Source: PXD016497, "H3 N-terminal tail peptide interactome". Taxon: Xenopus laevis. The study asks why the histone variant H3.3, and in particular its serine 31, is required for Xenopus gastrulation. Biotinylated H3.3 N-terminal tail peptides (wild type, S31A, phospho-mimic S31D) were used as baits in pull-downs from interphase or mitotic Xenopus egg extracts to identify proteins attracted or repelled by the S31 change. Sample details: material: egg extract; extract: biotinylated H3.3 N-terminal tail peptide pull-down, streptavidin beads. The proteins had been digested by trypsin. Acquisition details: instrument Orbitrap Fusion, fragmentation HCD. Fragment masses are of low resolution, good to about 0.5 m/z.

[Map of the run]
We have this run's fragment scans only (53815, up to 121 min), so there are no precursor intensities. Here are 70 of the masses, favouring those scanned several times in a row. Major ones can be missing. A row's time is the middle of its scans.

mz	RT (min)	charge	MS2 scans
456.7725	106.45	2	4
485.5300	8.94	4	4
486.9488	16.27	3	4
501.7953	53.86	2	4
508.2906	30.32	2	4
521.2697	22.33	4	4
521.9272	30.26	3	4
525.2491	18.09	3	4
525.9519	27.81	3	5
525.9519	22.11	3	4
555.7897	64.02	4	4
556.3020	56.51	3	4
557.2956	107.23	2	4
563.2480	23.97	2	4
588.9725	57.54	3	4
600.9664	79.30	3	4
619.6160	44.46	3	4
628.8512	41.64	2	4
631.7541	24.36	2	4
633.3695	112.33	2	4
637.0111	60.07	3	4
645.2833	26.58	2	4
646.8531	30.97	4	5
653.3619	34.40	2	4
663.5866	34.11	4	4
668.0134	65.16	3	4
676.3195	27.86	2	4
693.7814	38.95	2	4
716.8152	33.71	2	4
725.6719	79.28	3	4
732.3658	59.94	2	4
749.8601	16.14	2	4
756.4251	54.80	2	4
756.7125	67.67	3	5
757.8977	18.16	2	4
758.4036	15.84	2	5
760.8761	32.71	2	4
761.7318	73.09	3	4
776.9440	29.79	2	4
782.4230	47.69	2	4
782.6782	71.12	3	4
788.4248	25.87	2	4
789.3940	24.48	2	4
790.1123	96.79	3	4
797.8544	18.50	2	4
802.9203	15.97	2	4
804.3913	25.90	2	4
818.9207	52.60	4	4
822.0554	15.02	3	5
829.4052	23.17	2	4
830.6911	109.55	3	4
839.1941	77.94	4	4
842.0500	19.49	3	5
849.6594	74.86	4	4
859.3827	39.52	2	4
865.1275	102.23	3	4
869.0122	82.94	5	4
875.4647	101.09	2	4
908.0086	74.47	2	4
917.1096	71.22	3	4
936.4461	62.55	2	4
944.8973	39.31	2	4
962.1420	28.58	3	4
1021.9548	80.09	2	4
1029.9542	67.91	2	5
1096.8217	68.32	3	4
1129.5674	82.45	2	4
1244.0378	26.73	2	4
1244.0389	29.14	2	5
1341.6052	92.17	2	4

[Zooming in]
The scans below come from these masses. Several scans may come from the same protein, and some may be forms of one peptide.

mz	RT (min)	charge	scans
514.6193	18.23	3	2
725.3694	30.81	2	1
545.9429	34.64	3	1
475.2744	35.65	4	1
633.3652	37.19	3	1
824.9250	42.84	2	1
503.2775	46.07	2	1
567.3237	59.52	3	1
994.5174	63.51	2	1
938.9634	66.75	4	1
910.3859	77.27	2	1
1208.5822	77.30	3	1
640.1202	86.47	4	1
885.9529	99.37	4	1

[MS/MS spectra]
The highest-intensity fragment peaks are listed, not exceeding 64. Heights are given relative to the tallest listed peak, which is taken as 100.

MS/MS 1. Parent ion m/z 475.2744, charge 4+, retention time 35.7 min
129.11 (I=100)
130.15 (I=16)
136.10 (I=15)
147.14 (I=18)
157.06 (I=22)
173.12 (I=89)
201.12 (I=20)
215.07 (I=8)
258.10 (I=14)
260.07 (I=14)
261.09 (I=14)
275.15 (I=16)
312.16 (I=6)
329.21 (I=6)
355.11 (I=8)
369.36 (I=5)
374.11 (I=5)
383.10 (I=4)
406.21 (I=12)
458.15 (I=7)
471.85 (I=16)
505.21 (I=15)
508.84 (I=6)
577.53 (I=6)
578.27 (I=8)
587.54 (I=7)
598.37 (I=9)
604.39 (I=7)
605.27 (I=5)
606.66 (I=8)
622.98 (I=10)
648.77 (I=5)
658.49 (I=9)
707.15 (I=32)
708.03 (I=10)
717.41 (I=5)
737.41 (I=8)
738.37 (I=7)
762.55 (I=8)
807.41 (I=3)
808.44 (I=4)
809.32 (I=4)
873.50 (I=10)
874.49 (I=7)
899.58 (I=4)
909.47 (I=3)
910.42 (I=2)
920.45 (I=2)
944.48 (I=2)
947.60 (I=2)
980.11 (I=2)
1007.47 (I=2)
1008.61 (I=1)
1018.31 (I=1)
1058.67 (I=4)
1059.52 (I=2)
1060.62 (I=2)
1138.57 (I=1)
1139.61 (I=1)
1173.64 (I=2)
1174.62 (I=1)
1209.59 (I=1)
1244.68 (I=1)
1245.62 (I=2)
Fragment assignments:
- y1 +K, 147.14
- y2 +K, 275.15
- y3 +M, 406.21
- y4 +V, 505.21
- y5 +V, 604.39
- y6 +I, 717.41
- y8 +GV, 873.50
- y10 +GK, 1058.67
- y11 +D, 1173.64
- y11^2+, 587.54
- y12 +A, 1244.68
- y12^2+, 622.98
- y13^2+ +A, 658.49
- y14^2+ +P, 707.15
- y14^3+, 471.85
- b2 +TV, 201.12
- b3 +G, 258.10
- y1-H2O, 129.11
- y11-H2O^2+, 578.27
- y15-H2O^2+, 762.55
- b11-H2O, 1007.47
- a2, 173.12
- a4, 329.21
- b11-H2O isotope, 1008.61
- y10 isotope, 1059.52
- y11 isotope, 1174.62
Putative peptide: TVGVEPAADGKGVIVVMKK (prob. 0.99)
Protein: Large ribosomal subunit protein eL28 (XELAEV_18035949mg, A0A974CGN8)

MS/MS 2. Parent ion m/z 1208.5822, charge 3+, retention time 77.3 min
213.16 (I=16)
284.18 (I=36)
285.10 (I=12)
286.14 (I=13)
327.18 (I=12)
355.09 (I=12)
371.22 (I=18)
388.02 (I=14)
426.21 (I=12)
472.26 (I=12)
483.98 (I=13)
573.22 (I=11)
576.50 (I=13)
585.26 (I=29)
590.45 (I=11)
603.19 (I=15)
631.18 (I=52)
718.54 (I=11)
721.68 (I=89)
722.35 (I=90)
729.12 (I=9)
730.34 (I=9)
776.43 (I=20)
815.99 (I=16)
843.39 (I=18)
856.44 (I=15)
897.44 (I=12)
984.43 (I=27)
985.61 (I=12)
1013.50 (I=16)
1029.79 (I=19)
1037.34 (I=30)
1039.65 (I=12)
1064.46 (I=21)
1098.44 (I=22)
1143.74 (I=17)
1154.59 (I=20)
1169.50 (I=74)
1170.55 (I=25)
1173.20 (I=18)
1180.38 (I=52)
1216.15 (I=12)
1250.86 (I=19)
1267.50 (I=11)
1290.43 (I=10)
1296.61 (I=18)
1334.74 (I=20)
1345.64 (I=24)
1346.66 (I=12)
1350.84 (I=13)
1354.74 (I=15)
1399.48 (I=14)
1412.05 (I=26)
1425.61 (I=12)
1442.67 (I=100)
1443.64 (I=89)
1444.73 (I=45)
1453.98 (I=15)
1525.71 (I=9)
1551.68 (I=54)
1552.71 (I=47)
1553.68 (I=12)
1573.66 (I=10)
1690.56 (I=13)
Fragment assignments:
- y9, 1064.46
- y12 +PAL, 1345.64
- y13 +P, 1442.67
- y13^2+, 722.35
- y19^2+, 1037.34
- b5, 472.26
- b8 +REV, 856.44
- b9 +Q, 984.43
- b10 +N, 1098.44
- b11 +A, 1169.50
- b11^2+, 585.26
- b15, 1551.68
- b15^2+, 776.43
- a3, 286.14
- b9 isotope, 985.61
- b11 isotope, 1170.55
- y12 isotope, 1346.66
- y13 isotope, 1443.64
- b15 isotope, 1552.71
Putative peptide: LAEASREVQNAPDAVPEGSMEPPALDTSWVEATR (prob. 0.90)
Protein: COP9 signalosome complex subunit 1 (csn1, Q6NRT5)

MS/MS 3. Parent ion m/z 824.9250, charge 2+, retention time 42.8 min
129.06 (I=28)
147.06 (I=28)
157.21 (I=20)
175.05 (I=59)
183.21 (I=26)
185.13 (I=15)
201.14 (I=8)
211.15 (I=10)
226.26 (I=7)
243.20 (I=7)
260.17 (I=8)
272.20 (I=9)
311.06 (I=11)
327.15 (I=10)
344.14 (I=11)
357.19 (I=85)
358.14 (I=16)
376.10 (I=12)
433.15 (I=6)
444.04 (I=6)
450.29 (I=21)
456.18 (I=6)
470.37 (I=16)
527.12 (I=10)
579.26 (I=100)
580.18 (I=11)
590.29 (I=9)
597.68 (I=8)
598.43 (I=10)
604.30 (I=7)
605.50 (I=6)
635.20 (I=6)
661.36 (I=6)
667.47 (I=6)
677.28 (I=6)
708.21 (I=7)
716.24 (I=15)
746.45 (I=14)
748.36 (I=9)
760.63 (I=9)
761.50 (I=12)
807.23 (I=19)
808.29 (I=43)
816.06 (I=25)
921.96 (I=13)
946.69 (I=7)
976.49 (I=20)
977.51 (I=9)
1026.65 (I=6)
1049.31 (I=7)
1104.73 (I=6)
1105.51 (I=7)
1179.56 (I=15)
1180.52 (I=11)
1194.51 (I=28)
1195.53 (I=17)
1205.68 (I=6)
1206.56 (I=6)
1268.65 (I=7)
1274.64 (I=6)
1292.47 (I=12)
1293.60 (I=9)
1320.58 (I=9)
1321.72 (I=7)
Fragment assignments:
- y1 +K, 147.06
- y2 +L, 260.17
- y3 +P, 357.19
- y4 +I, 470.37
- y8, 976.49
- y9 +K, 1104.73
- y10 +T, 1205.68
- y11 +D, 1320.58
- y13^2+ +AQ, 760.63
- b2 +EA, 201.14
- b4 +QD, 444.04
- b10, 1179.56
- b10^2+, 590.29
- b11 +I, 1292.47
- y1-H2O, 129.06
- y2-NH3, 243.20
- b3-H2O, 311.06
- b5-H2O, 527.12
- b11-H2O, 1274.64
- parent-H2O^2+, 816.06
- y3 isotope, 358.14
- y8 isotope, 977.51
- b10 isotope, 1180.52
- y10 isotope, 1206.56
- b11 isotope, 1293.60
- y11 isotope, 1321.72
Putative peptide: EAQDTKFTEEIPLK (prob. 0.99)
Protein: Insulin-like growth factor 2 mRNA-binding protein 3-A (igf2bp3-a, O73932) (or a close relative)

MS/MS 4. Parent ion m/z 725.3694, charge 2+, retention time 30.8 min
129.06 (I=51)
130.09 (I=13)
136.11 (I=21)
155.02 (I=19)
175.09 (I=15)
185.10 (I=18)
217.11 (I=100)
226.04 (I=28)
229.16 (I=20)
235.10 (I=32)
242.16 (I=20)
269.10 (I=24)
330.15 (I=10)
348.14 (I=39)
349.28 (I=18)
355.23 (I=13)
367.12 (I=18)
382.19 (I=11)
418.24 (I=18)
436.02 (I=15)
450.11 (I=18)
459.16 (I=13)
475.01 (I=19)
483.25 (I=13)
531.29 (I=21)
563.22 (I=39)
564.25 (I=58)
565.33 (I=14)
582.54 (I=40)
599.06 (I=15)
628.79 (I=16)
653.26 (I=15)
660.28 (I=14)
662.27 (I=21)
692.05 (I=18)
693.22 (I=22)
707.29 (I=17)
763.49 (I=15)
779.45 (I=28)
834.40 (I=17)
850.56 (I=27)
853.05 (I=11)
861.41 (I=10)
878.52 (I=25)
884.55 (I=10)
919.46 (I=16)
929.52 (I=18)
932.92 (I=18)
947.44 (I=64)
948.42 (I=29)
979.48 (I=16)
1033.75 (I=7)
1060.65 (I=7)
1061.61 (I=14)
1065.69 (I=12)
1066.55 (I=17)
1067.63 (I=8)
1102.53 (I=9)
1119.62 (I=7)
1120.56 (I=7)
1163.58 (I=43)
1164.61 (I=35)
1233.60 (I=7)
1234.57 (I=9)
Fragment assignments:
- y2 +PT, 217.11
- y3 +I, 330.15
- y5 +PH, 564.25
- y7 +SQ, 779.45
- y8 +V, 878.52
- y9 +T, 979.48
- y10 +S, 1066.55
- y11 +P, 1163.58
- y11^2+, 582.54
- b11, 1120.56
- b12 +I, 1233.60
- y8-NH3, 861.41
- b2-H2O, 155.02
- b3-H2O, 269.10
- b4-NH3, 367.12
- b7-H2O, 653.26
- b11-H2O, 1102.53
- y5 isotope, 565.33
- y10 isotope, 1067.63
- y11 isotope, 1164.61
Putative peptide: ATNPSTVSQPHIPT (prob. 0.99)
Protein: Methenyltetrahydrofolate synthase domain-containing protein (mthfsd, Q52L34)

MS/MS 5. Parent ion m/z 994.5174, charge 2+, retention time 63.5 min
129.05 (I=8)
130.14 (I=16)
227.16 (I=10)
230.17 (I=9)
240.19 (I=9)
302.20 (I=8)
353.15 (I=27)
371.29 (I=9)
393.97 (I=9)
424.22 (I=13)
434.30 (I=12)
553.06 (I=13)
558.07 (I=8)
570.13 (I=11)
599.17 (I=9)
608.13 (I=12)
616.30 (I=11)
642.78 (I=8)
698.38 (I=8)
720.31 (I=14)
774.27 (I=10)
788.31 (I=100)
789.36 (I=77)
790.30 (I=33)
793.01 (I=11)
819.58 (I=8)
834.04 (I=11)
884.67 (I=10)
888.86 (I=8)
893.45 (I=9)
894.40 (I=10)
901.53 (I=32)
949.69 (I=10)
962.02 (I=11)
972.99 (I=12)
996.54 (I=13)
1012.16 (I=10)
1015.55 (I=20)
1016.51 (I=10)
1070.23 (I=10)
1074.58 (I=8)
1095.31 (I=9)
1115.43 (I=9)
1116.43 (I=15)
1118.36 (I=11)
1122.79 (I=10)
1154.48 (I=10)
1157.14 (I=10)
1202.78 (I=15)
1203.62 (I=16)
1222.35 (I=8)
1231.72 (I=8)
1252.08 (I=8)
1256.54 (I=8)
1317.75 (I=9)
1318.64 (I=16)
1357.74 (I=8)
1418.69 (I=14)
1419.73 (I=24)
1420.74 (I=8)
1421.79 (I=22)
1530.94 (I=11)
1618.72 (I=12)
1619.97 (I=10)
Fragment assignments:
- y4, 434.30
- y8, 788.31
- y9 +L, 901.53
- y11 +TL, 1115.43
- y12 +S, 1202.78
- y13 +D, 1317.75
- y14 +T, 1418.69
- b3 +ELQ, 371.29
- b5 +AQ, 570.13
- y6-H2O, 616.30
- y10-H2O, 996.54
- b3-H2O, 353.15
- b4-H2O, 424.22
- b5-NH3, 553.06
Putative peptide: ELQAQTDSTLLPGSLSATR (prob. 0.99)
Protein: a variant or close relative of non-specific serine/threonine protein kinase (csnk2a2.S, A0A1L8GF13)

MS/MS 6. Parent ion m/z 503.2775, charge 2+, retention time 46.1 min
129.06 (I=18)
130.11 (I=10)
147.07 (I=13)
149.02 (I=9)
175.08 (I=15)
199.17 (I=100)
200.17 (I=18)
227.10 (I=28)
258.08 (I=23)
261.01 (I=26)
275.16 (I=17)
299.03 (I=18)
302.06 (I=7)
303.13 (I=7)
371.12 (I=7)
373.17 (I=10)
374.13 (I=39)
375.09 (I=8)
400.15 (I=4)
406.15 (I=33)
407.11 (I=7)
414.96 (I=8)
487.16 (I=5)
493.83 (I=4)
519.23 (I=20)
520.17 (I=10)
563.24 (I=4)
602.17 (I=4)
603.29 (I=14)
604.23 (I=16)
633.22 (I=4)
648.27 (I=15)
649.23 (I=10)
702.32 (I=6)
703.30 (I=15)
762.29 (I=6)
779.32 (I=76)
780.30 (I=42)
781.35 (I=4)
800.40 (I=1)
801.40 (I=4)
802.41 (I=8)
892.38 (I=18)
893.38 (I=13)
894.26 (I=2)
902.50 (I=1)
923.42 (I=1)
Fragment assignments:
- y1 +K, 147.07
- y2 +Q, 275.16
- y3 +M, 406.15
- y4 +I, 519.23
- y5 +E, 648.27
- y6 +M, 779.32
- y7 +I, 892.38
- b2 +II, 227.10
- b4 +ME, 487.16
- y1-H2O, 129.06
- y2-NH3, 258.08
- y6-NH3, 762.29
- a2, 199.17
- a6, 703.30
- y3 isotope, 407.11
- y6 isotope, 780.30
- y7 isotope, 893.38
Putative peptide: IIMEIMQK (prob. 0.99)
Protein: Insulin-like growth factor 2 mRNA-binding protein 3-A (igf2bp3-a, O73932) (or a close relative)

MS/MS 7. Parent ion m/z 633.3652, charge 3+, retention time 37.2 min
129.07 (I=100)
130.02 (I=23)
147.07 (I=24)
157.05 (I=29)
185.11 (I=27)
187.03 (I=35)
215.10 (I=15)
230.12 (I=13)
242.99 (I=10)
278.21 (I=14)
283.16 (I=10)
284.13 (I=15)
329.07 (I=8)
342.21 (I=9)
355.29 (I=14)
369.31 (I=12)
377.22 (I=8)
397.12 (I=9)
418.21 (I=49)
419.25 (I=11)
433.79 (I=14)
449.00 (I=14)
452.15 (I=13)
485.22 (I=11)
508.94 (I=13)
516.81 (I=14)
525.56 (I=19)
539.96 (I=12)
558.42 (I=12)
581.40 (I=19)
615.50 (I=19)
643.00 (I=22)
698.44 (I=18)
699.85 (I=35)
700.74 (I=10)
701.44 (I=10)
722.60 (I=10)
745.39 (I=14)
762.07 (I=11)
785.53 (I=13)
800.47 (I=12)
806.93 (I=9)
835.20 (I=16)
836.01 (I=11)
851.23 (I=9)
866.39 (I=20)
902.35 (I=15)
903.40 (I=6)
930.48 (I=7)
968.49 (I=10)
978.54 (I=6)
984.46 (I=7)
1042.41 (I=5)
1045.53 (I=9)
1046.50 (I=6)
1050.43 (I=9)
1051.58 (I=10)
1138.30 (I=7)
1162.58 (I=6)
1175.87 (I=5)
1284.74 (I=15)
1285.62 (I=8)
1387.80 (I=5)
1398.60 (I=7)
Fragment assignments:
- y1 +K, 147.07
- y2 +M, 278.21
- y3 +V, 377.22
- y7, 745.39
- y9 +GK, 930.48
- y10 +D, 1045.53
- y13 +PAA, 1284.74
- y13^2+, 643.00
- y16^2+ +GVE, 785.53
- y17^2+ +V, 835.20
- b2 +KT, 230.12
- b3 +V, 329.07
- b5 +GV, 485.22
- b10, 968.49
- y1-H2O, 129.07
- y14-H2O^2+, 698.44
- b9-H2O^2+, 418.21
- y10 isotope, 1046.50
- y13 isotope, 1285.62
Putative peptide: KTVGVEPAADGKGVIVVMK (prob. 0.99)
Protein: Large ribosomal subunit protein eL28 (XELAEV_18035949mg, A0A974CGN8)

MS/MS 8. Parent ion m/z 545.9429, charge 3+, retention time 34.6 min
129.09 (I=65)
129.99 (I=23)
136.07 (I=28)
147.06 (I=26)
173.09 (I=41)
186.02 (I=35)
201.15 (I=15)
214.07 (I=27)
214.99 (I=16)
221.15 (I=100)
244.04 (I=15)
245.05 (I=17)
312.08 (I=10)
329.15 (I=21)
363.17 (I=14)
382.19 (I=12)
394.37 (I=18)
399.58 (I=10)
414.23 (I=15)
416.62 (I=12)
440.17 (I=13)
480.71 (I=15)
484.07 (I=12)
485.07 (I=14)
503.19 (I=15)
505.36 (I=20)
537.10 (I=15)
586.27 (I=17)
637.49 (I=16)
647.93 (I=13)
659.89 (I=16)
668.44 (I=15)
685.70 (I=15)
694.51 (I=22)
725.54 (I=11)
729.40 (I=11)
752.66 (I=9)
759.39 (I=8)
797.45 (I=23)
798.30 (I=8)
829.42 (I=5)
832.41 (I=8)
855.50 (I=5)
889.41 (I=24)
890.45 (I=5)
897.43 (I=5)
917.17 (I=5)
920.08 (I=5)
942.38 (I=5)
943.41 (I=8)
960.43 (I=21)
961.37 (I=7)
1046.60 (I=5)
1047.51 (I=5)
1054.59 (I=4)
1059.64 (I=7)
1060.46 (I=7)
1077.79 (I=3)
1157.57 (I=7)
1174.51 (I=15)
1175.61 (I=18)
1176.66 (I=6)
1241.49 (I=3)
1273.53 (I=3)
Fragment assignments:
- y1 +K, 147.06
- y3 +HR, 440.17
- y5 +DI, 668.44
- y6 +E, 797.45
- y6^2+, 399.58
- y7 +Y, 960.43
- y7^2+, 480.71
- y8 +V, 1059.64
- y9 +D, 1174.51
- y10 +V, 1273.53
- y10^2+, 637.49
- y11^2+ +N, 694.51
- b3 +TFN, 363.17
- b8^2+, 485.07
- y1-H2O, 129.09
- y7-H2O, 942.38
- y7-NH3, 943.41
- y9-NH3, 1157.57
- a2, 221.15
- Y immonium, 136.07
- y6 isotope, 798.30
- y7 isotope, 961.37
Putative peptide: TFNVDVYEDIHRK (prob. 0.99)
Protein: COP9 signalosome complex subunit 1 (csn1, Q6NRT5)

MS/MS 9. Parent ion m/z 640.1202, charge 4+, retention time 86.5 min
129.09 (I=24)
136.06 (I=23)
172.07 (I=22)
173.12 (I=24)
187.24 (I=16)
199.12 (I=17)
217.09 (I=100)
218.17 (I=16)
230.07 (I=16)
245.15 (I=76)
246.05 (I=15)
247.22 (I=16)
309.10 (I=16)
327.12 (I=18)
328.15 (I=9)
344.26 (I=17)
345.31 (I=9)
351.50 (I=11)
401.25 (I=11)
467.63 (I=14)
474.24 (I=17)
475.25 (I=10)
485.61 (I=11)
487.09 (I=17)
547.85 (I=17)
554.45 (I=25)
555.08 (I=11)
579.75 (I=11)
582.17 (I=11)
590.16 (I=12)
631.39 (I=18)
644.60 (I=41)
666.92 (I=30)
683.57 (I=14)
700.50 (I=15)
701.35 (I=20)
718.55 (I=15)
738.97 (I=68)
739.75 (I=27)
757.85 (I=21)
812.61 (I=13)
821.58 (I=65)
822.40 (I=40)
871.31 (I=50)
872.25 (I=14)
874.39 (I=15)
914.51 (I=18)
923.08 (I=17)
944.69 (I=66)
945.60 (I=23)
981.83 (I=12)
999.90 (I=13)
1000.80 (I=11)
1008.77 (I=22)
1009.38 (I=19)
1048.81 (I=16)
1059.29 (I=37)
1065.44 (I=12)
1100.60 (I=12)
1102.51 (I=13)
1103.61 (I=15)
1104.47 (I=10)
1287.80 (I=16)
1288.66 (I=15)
Fragment assignments:
- y5, 631.39
- y10, 1102.51
- y12 +GK, 1287.80
- y12^2+, 644.60
- y13^2+ +I, 701.35
- y14^2+ +I, 757.85
- y17^2+ +VGA, 871.31
- y18^2+ +F, 944.69
- y19^2+ +Q, 1008.77
- y20^2+ +T, 1059.29
- y21^3+ +P, 738.97
- b2 +ML, 245.15
- y1-H2O, 129.09
- y2-H2O, 230.07
- a2, 217.09
- b3 or y3-NH3, 344.26
- b16-H2O^2+ or y16-H2O^2+, 812.61
- y16^2+ or b16^2+, 821.58
- y12 isotope, 1288.66
Putative peptide: MLVPTQFVGAIIGKEGATIRNITK (prob. 0.99)
Protein: Insulin-like growth factor 2 mRNA-binding protein 3-A (igf2bp3-a, O73932) (or a close relative)

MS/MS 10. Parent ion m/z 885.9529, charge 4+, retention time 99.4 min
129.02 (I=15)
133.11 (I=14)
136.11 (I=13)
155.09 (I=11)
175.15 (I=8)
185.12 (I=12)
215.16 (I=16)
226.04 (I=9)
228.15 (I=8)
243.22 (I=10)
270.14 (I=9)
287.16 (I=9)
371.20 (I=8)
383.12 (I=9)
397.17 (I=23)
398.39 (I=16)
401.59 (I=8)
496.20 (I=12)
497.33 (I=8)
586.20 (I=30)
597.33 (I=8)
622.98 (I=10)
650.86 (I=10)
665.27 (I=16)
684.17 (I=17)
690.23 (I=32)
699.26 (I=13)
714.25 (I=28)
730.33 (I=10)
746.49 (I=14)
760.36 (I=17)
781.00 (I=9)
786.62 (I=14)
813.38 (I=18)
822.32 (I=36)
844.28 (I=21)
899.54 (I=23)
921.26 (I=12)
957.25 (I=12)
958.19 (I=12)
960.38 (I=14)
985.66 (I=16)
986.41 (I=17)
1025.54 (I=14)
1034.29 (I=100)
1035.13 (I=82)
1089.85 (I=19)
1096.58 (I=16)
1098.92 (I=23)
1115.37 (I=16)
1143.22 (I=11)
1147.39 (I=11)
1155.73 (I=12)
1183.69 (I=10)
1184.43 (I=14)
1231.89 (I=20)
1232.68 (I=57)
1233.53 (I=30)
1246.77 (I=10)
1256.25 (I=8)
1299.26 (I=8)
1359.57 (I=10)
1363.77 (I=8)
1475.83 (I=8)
Fragment assignments:
- y1 +R, 175.15
- y6, 760.36
- y10, 1246.77
- y11 +L, 1359.57
- y15^2+, 899.54
- y16^2+ +D, 957.25
- y18^2+ +PG, 1034.29
- y19^2+ +E, 1098.92
- y21^2+ +GL, 1183.69
- b2 +IT, 215.16
- y13^2+ or b15^2+, 786.62
- b19^2+ or y17^2+, 985.66
Putative peptide: ITFTGEGDQEPGLEPGDIIIVLDQKDHSLFTR (prob. 0.99)
Protein: DnaJ homolog subfamily A member 1 (dnaja1.L, Q8AVG6)

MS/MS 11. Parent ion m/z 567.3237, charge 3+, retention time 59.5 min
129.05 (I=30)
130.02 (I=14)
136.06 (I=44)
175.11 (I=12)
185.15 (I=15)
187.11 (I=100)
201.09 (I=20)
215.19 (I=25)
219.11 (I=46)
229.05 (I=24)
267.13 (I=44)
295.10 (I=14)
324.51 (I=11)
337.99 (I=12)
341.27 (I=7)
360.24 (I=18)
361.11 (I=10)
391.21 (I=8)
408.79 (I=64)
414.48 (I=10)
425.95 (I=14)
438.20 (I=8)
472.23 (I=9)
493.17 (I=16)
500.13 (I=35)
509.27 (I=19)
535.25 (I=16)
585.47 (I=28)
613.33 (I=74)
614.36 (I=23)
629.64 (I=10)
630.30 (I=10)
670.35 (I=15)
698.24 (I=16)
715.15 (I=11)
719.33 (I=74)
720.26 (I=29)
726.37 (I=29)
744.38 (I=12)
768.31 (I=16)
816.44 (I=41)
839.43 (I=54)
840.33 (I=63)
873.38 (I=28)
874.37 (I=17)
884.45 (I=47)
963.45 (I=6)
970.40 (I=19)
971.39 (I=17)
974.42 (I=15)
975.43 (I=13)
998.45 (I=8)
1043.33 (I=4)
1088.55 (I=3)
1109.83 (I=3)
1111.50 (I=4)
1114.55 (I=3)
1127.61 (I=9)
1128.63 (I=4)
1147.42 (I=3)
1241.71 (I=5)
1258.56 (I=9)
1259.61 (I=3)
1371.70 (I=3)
Fragment assignments:
- y4, 493.17
- y6 +PE, 719.33
- y6^2+, 360.24
- y7 +P, 816.44
- y7^2+, 408.79
- y8 +G, 873.38
- y9 +T, 974.42
- b2^2+ +LR, 136.06
- b3^2+ +M, 201.09
- b4 +V, 500.13
- b5 +I, 613.33
- b6 +I, 726.37
- b7^2+ +T, 414.48
- b8 +G, 884.45
- y1-H2O, 129.05
- y10-H2O^2+, 535.25
- b9-H2O, 963.45
- a4, 472.23
- b5 isotope, 614.36
- y6 isotope, 720.26
- y8 isotope, 874.37
Putative peptide: LRMVIITGPPEAQFK (prob. 0.99)
Protein: Insulin-like growth factor 2 mRNA-binding protein 3-A (igf2bp3-a, O73932) (or a close relative)

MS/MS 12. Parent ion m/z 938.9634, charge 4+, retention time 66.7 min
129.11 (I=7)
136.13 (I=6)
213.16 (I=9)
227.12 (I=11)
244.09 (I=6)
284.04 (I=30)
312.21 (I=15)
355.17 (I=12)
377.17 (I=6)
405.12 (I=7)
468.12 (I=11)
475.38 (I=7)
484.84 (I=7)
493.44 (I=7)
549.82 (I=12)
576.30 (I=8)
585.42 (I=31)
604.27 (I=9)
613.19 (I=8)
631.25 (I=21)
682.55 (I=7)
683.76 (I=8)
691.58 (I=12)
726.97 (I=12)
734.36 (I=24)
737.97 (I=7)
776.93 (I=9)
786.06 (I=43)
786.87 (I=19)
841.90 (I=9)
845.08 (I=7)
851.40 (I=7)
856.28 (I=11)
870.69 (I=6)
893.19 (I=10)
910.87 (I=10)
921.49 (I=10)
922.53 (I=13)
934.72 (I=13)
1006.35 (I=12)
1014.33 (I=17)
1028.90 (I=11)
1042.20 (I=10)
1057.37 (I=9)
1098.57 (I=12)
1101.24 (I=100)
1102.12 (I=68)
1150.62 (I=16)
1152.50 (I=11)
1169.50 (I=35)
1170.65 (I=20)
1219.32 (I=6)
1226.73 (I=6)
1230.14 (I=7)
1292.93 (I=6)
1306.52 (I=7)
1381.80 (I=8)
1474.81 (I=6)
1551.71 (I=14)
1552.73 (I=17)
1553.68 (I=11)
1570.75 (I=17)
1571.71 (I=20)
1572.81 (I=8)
Fragment assignments:
- y4, 475.38
- y5 +E, 604.27
- y14, 1570.75
- y14^2+, 786.06
- y20^2+, 1101.24
- y20^3+, 734.36
- y21^2+ +V, 1150.62
- y29^3+, 1042.20
- b8, 856.28
- b10 +QN, 1098.57
- b10^2+, 549.82
- b11 +A, 1169.50
- b11^2+, 585.42
- b13 +PD, 1381.80
- b13^2+, 691.58
- b14^2+ +A, 726.97
- b15 +V, 1551.71
- y1-H2O, 129.11
- y14-H2O, 1552.73
- b11-NH3, 1152.50
- b11 isotope, 1170.65
- y14-H2O isotope, 1553.68
- y14 isotope, 1571.71
Putative peptide: LAEASREVQNAPDAVPEGSMEPPALDTSWVEATRK as its M+1 isotope (prob. 0.90)
Protein: COP9 signalosome complex subunit 1 (csn1, Q6NRT5)

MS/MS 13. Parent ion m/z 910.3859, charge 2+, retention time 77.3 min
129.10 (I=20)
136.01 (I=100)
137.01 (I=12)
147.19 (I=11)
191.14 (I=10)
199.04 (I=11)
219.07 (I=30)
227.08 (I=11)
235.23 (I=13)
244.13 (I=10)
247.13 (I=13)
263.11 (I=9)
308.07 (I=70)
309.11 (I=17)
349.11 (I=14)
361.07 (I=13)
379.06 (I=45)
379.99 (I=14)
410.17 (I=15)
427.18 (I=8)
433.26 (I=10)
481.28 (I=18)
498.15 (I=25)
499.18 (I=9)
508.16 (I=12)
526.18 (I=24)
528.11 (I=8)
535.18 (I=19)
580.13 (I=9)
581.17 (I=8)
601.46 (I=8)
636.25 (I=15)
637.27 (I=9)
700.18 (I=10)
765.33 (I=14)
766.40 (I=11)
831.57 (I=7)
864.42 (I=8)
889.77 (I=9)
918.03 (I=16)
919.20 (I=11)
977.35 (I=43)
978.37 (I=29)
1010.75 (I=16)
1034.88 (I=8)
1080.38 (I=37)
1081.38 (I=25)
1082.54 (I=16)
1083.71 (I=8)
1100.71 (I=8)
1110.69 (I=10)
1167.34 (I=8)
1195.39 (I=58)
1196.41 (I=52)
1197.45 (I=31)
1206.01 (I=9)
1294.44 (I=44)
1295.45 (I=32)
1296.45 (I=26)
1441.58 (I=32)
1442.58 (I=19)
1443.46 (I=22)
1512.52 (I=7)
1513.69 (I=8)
Fragment assignments:
- y3 +AMK, 349.11
- y4 +W, 535.18
- y5 +T, 636.25
- y6 +E, 765.33
- y8 +PD, 977.35
- y9 +C, 1080.38
- y10 +D, 1195.39
- y11 +V, 1294.44
- y12 +F, 1441.58
- y13 +A, 1512.52
- b3 +SGY, 308.07
- b4 +A, 379.06
- b5 +F, 526.18
- b10^2+, 528.11
- y1-H2O, 129.10
- b4-H2O, 361.07
- b5-H2O, 508.16
- b11-NH3, 1167.34
- a5, 498.15
- Y immonium, 136.01
- b4 isotope, 379.99
- y8 isotope, 978.37
- y9 isotope, 1081.38
- y10 isotope, 1196.41
- y11 isotope, 1295.45
- y12 isotope, 1442.58
- y13 isotope, 1513.69
Putative peptide: SGYAFVDCPDETWAMK (prob. 0.99)
Protein: Insulin-like growth factor 2 mRNA-binding protein 3-A (igf2bp3-a, O73932) (or a close relative)

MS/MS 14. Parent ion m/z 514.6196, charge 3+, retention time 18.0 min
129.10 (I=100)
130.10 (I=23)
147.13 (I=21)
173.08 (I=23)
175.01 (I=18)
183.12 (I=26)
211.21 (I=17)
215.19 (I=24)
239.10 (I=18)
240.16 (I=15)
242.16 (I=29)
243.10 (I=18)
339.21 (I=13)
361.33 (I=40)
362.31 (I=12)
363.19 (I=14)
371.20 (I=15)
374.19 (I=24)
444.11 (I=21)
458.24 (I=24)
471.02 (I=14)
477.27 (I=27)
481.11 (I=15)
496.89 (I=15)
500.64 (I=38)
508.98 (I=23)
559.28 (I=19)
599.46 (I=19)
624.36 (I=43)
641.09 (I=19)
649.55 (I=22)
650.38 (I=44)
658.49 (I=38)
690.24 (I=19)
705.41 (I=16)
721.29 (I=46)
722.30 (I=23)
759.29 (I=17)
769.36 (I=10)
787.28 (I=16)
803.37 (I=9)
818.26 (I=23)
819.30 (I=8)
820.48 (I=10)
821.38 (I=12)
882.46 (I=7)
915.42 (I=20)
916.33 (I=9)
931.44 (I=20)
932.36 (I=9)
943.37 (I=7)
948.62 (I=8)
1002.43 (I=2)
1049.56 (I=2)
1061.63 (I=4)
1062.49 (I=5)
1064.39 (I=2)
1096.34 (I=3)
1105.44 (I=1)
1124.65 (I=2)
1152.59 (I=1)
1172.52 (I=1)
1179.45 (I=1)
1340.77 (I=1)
Fragment assignments:
- y1 +R, 175.01
- y4 +AAG, 374.19
- y6 +SY, 624.36
- y7 +P, 721.29
- y7^2+, 361.33
- y8 +V, 820.48
- y9 +K, 948.62
- y10 +I, 1061.63
- y12^2+ +TH, 650.38
- y13^3+ +E, 477.27
- b4, 481.11
- b7 +IKV, 821.38
- y9-NH3, 931.44
- b6-NH3, 705.41
- a2 or y2-NH3, 215.19
- y8-NH3 or b7-H2O, 803.37
- y9-NH3 isotope, 932.36
Putative peptide: LETHIKVPSYAAGR (prob. 0.99)
Protein: Insulin-like growth factor 2 mRNA-binding protein 3-A (igf2bp3-a, O73932)

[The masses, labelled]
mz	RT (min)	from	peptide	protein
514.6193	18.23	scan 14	LETHIKVPSYAAGR	igf2bp3-a
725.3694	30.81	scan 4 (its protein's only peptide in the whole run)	ATNPSTVSQPHIPT	mthfsd (rests on one peptide)
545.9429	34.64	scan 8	TFNVDVYEDIHRK	csn1
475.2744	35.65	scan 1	TVGVEPAADGKGVIVVMKK	Large ribosomal subunit protein eL28 (A0A974CGN8)
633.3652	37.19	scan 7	KTVGVEPAADGKGVIVVMK	Large ribosomal subunit protein eL28 (A0A974CGN8)
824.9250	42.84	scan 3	EAQDTKFTEEIPLK	igf2bp3-a (or a close relative)
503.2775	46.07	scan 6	IIMEIMQK	igf2bp3-a (or a close relative)
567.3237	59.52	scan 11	LRMVIITGPPEAQFK	igf2bp3-a (or a close relative)
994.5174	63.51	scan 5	ELQAQTDSTLLPGSLSATR	a variant or close relative of csnk2a2.S
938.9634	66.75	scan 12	LAEASREVQNAPDAVPEGSMEPPALDTSWVEATRK as its M+1 isotope	csn1
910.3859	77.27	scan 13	SGYAFVDCPDETWAMK	igf2bp3-a (or a close relative)
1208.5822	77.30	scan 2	LAEASREVQNAPDAVPEGSMEPPALDTSWVEATR	csn1
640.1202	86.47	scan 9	MLVPTQFVGAIIGKEGATIRNITK	igf2bp3-a (or a close relative)
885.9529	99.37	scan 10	ITFTGEGDQEPGLEPGDIIIVLDQKDHSLFTR	dnaja1.L

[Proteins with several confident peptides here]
- Scans 1 and 7: 2 peptides of Large ribosomal subunit protein eL28 (XELAEV_18035949mg, A0A974CGN8). These scans cover residues 79-98 of its 169 residues.
- Scans 2, 8 and 12: 3 peptides of COP9 signalosome complex subunit 1 (csn1, Q6NRT5). These scans cover residues 85-132 of its 487 residues.
- Scans 3, 6, 9, 11, 13 and 14: 6 peptides of Insulin-like growth factor 2 mRNA-binding protein 3-A (igf2bp3-a, O73932). These scans cover residues 37-52, 210-233, 269-290, 464-478 and 501-514 of its 594 residues. 5 of the peptides could also come from a close relative.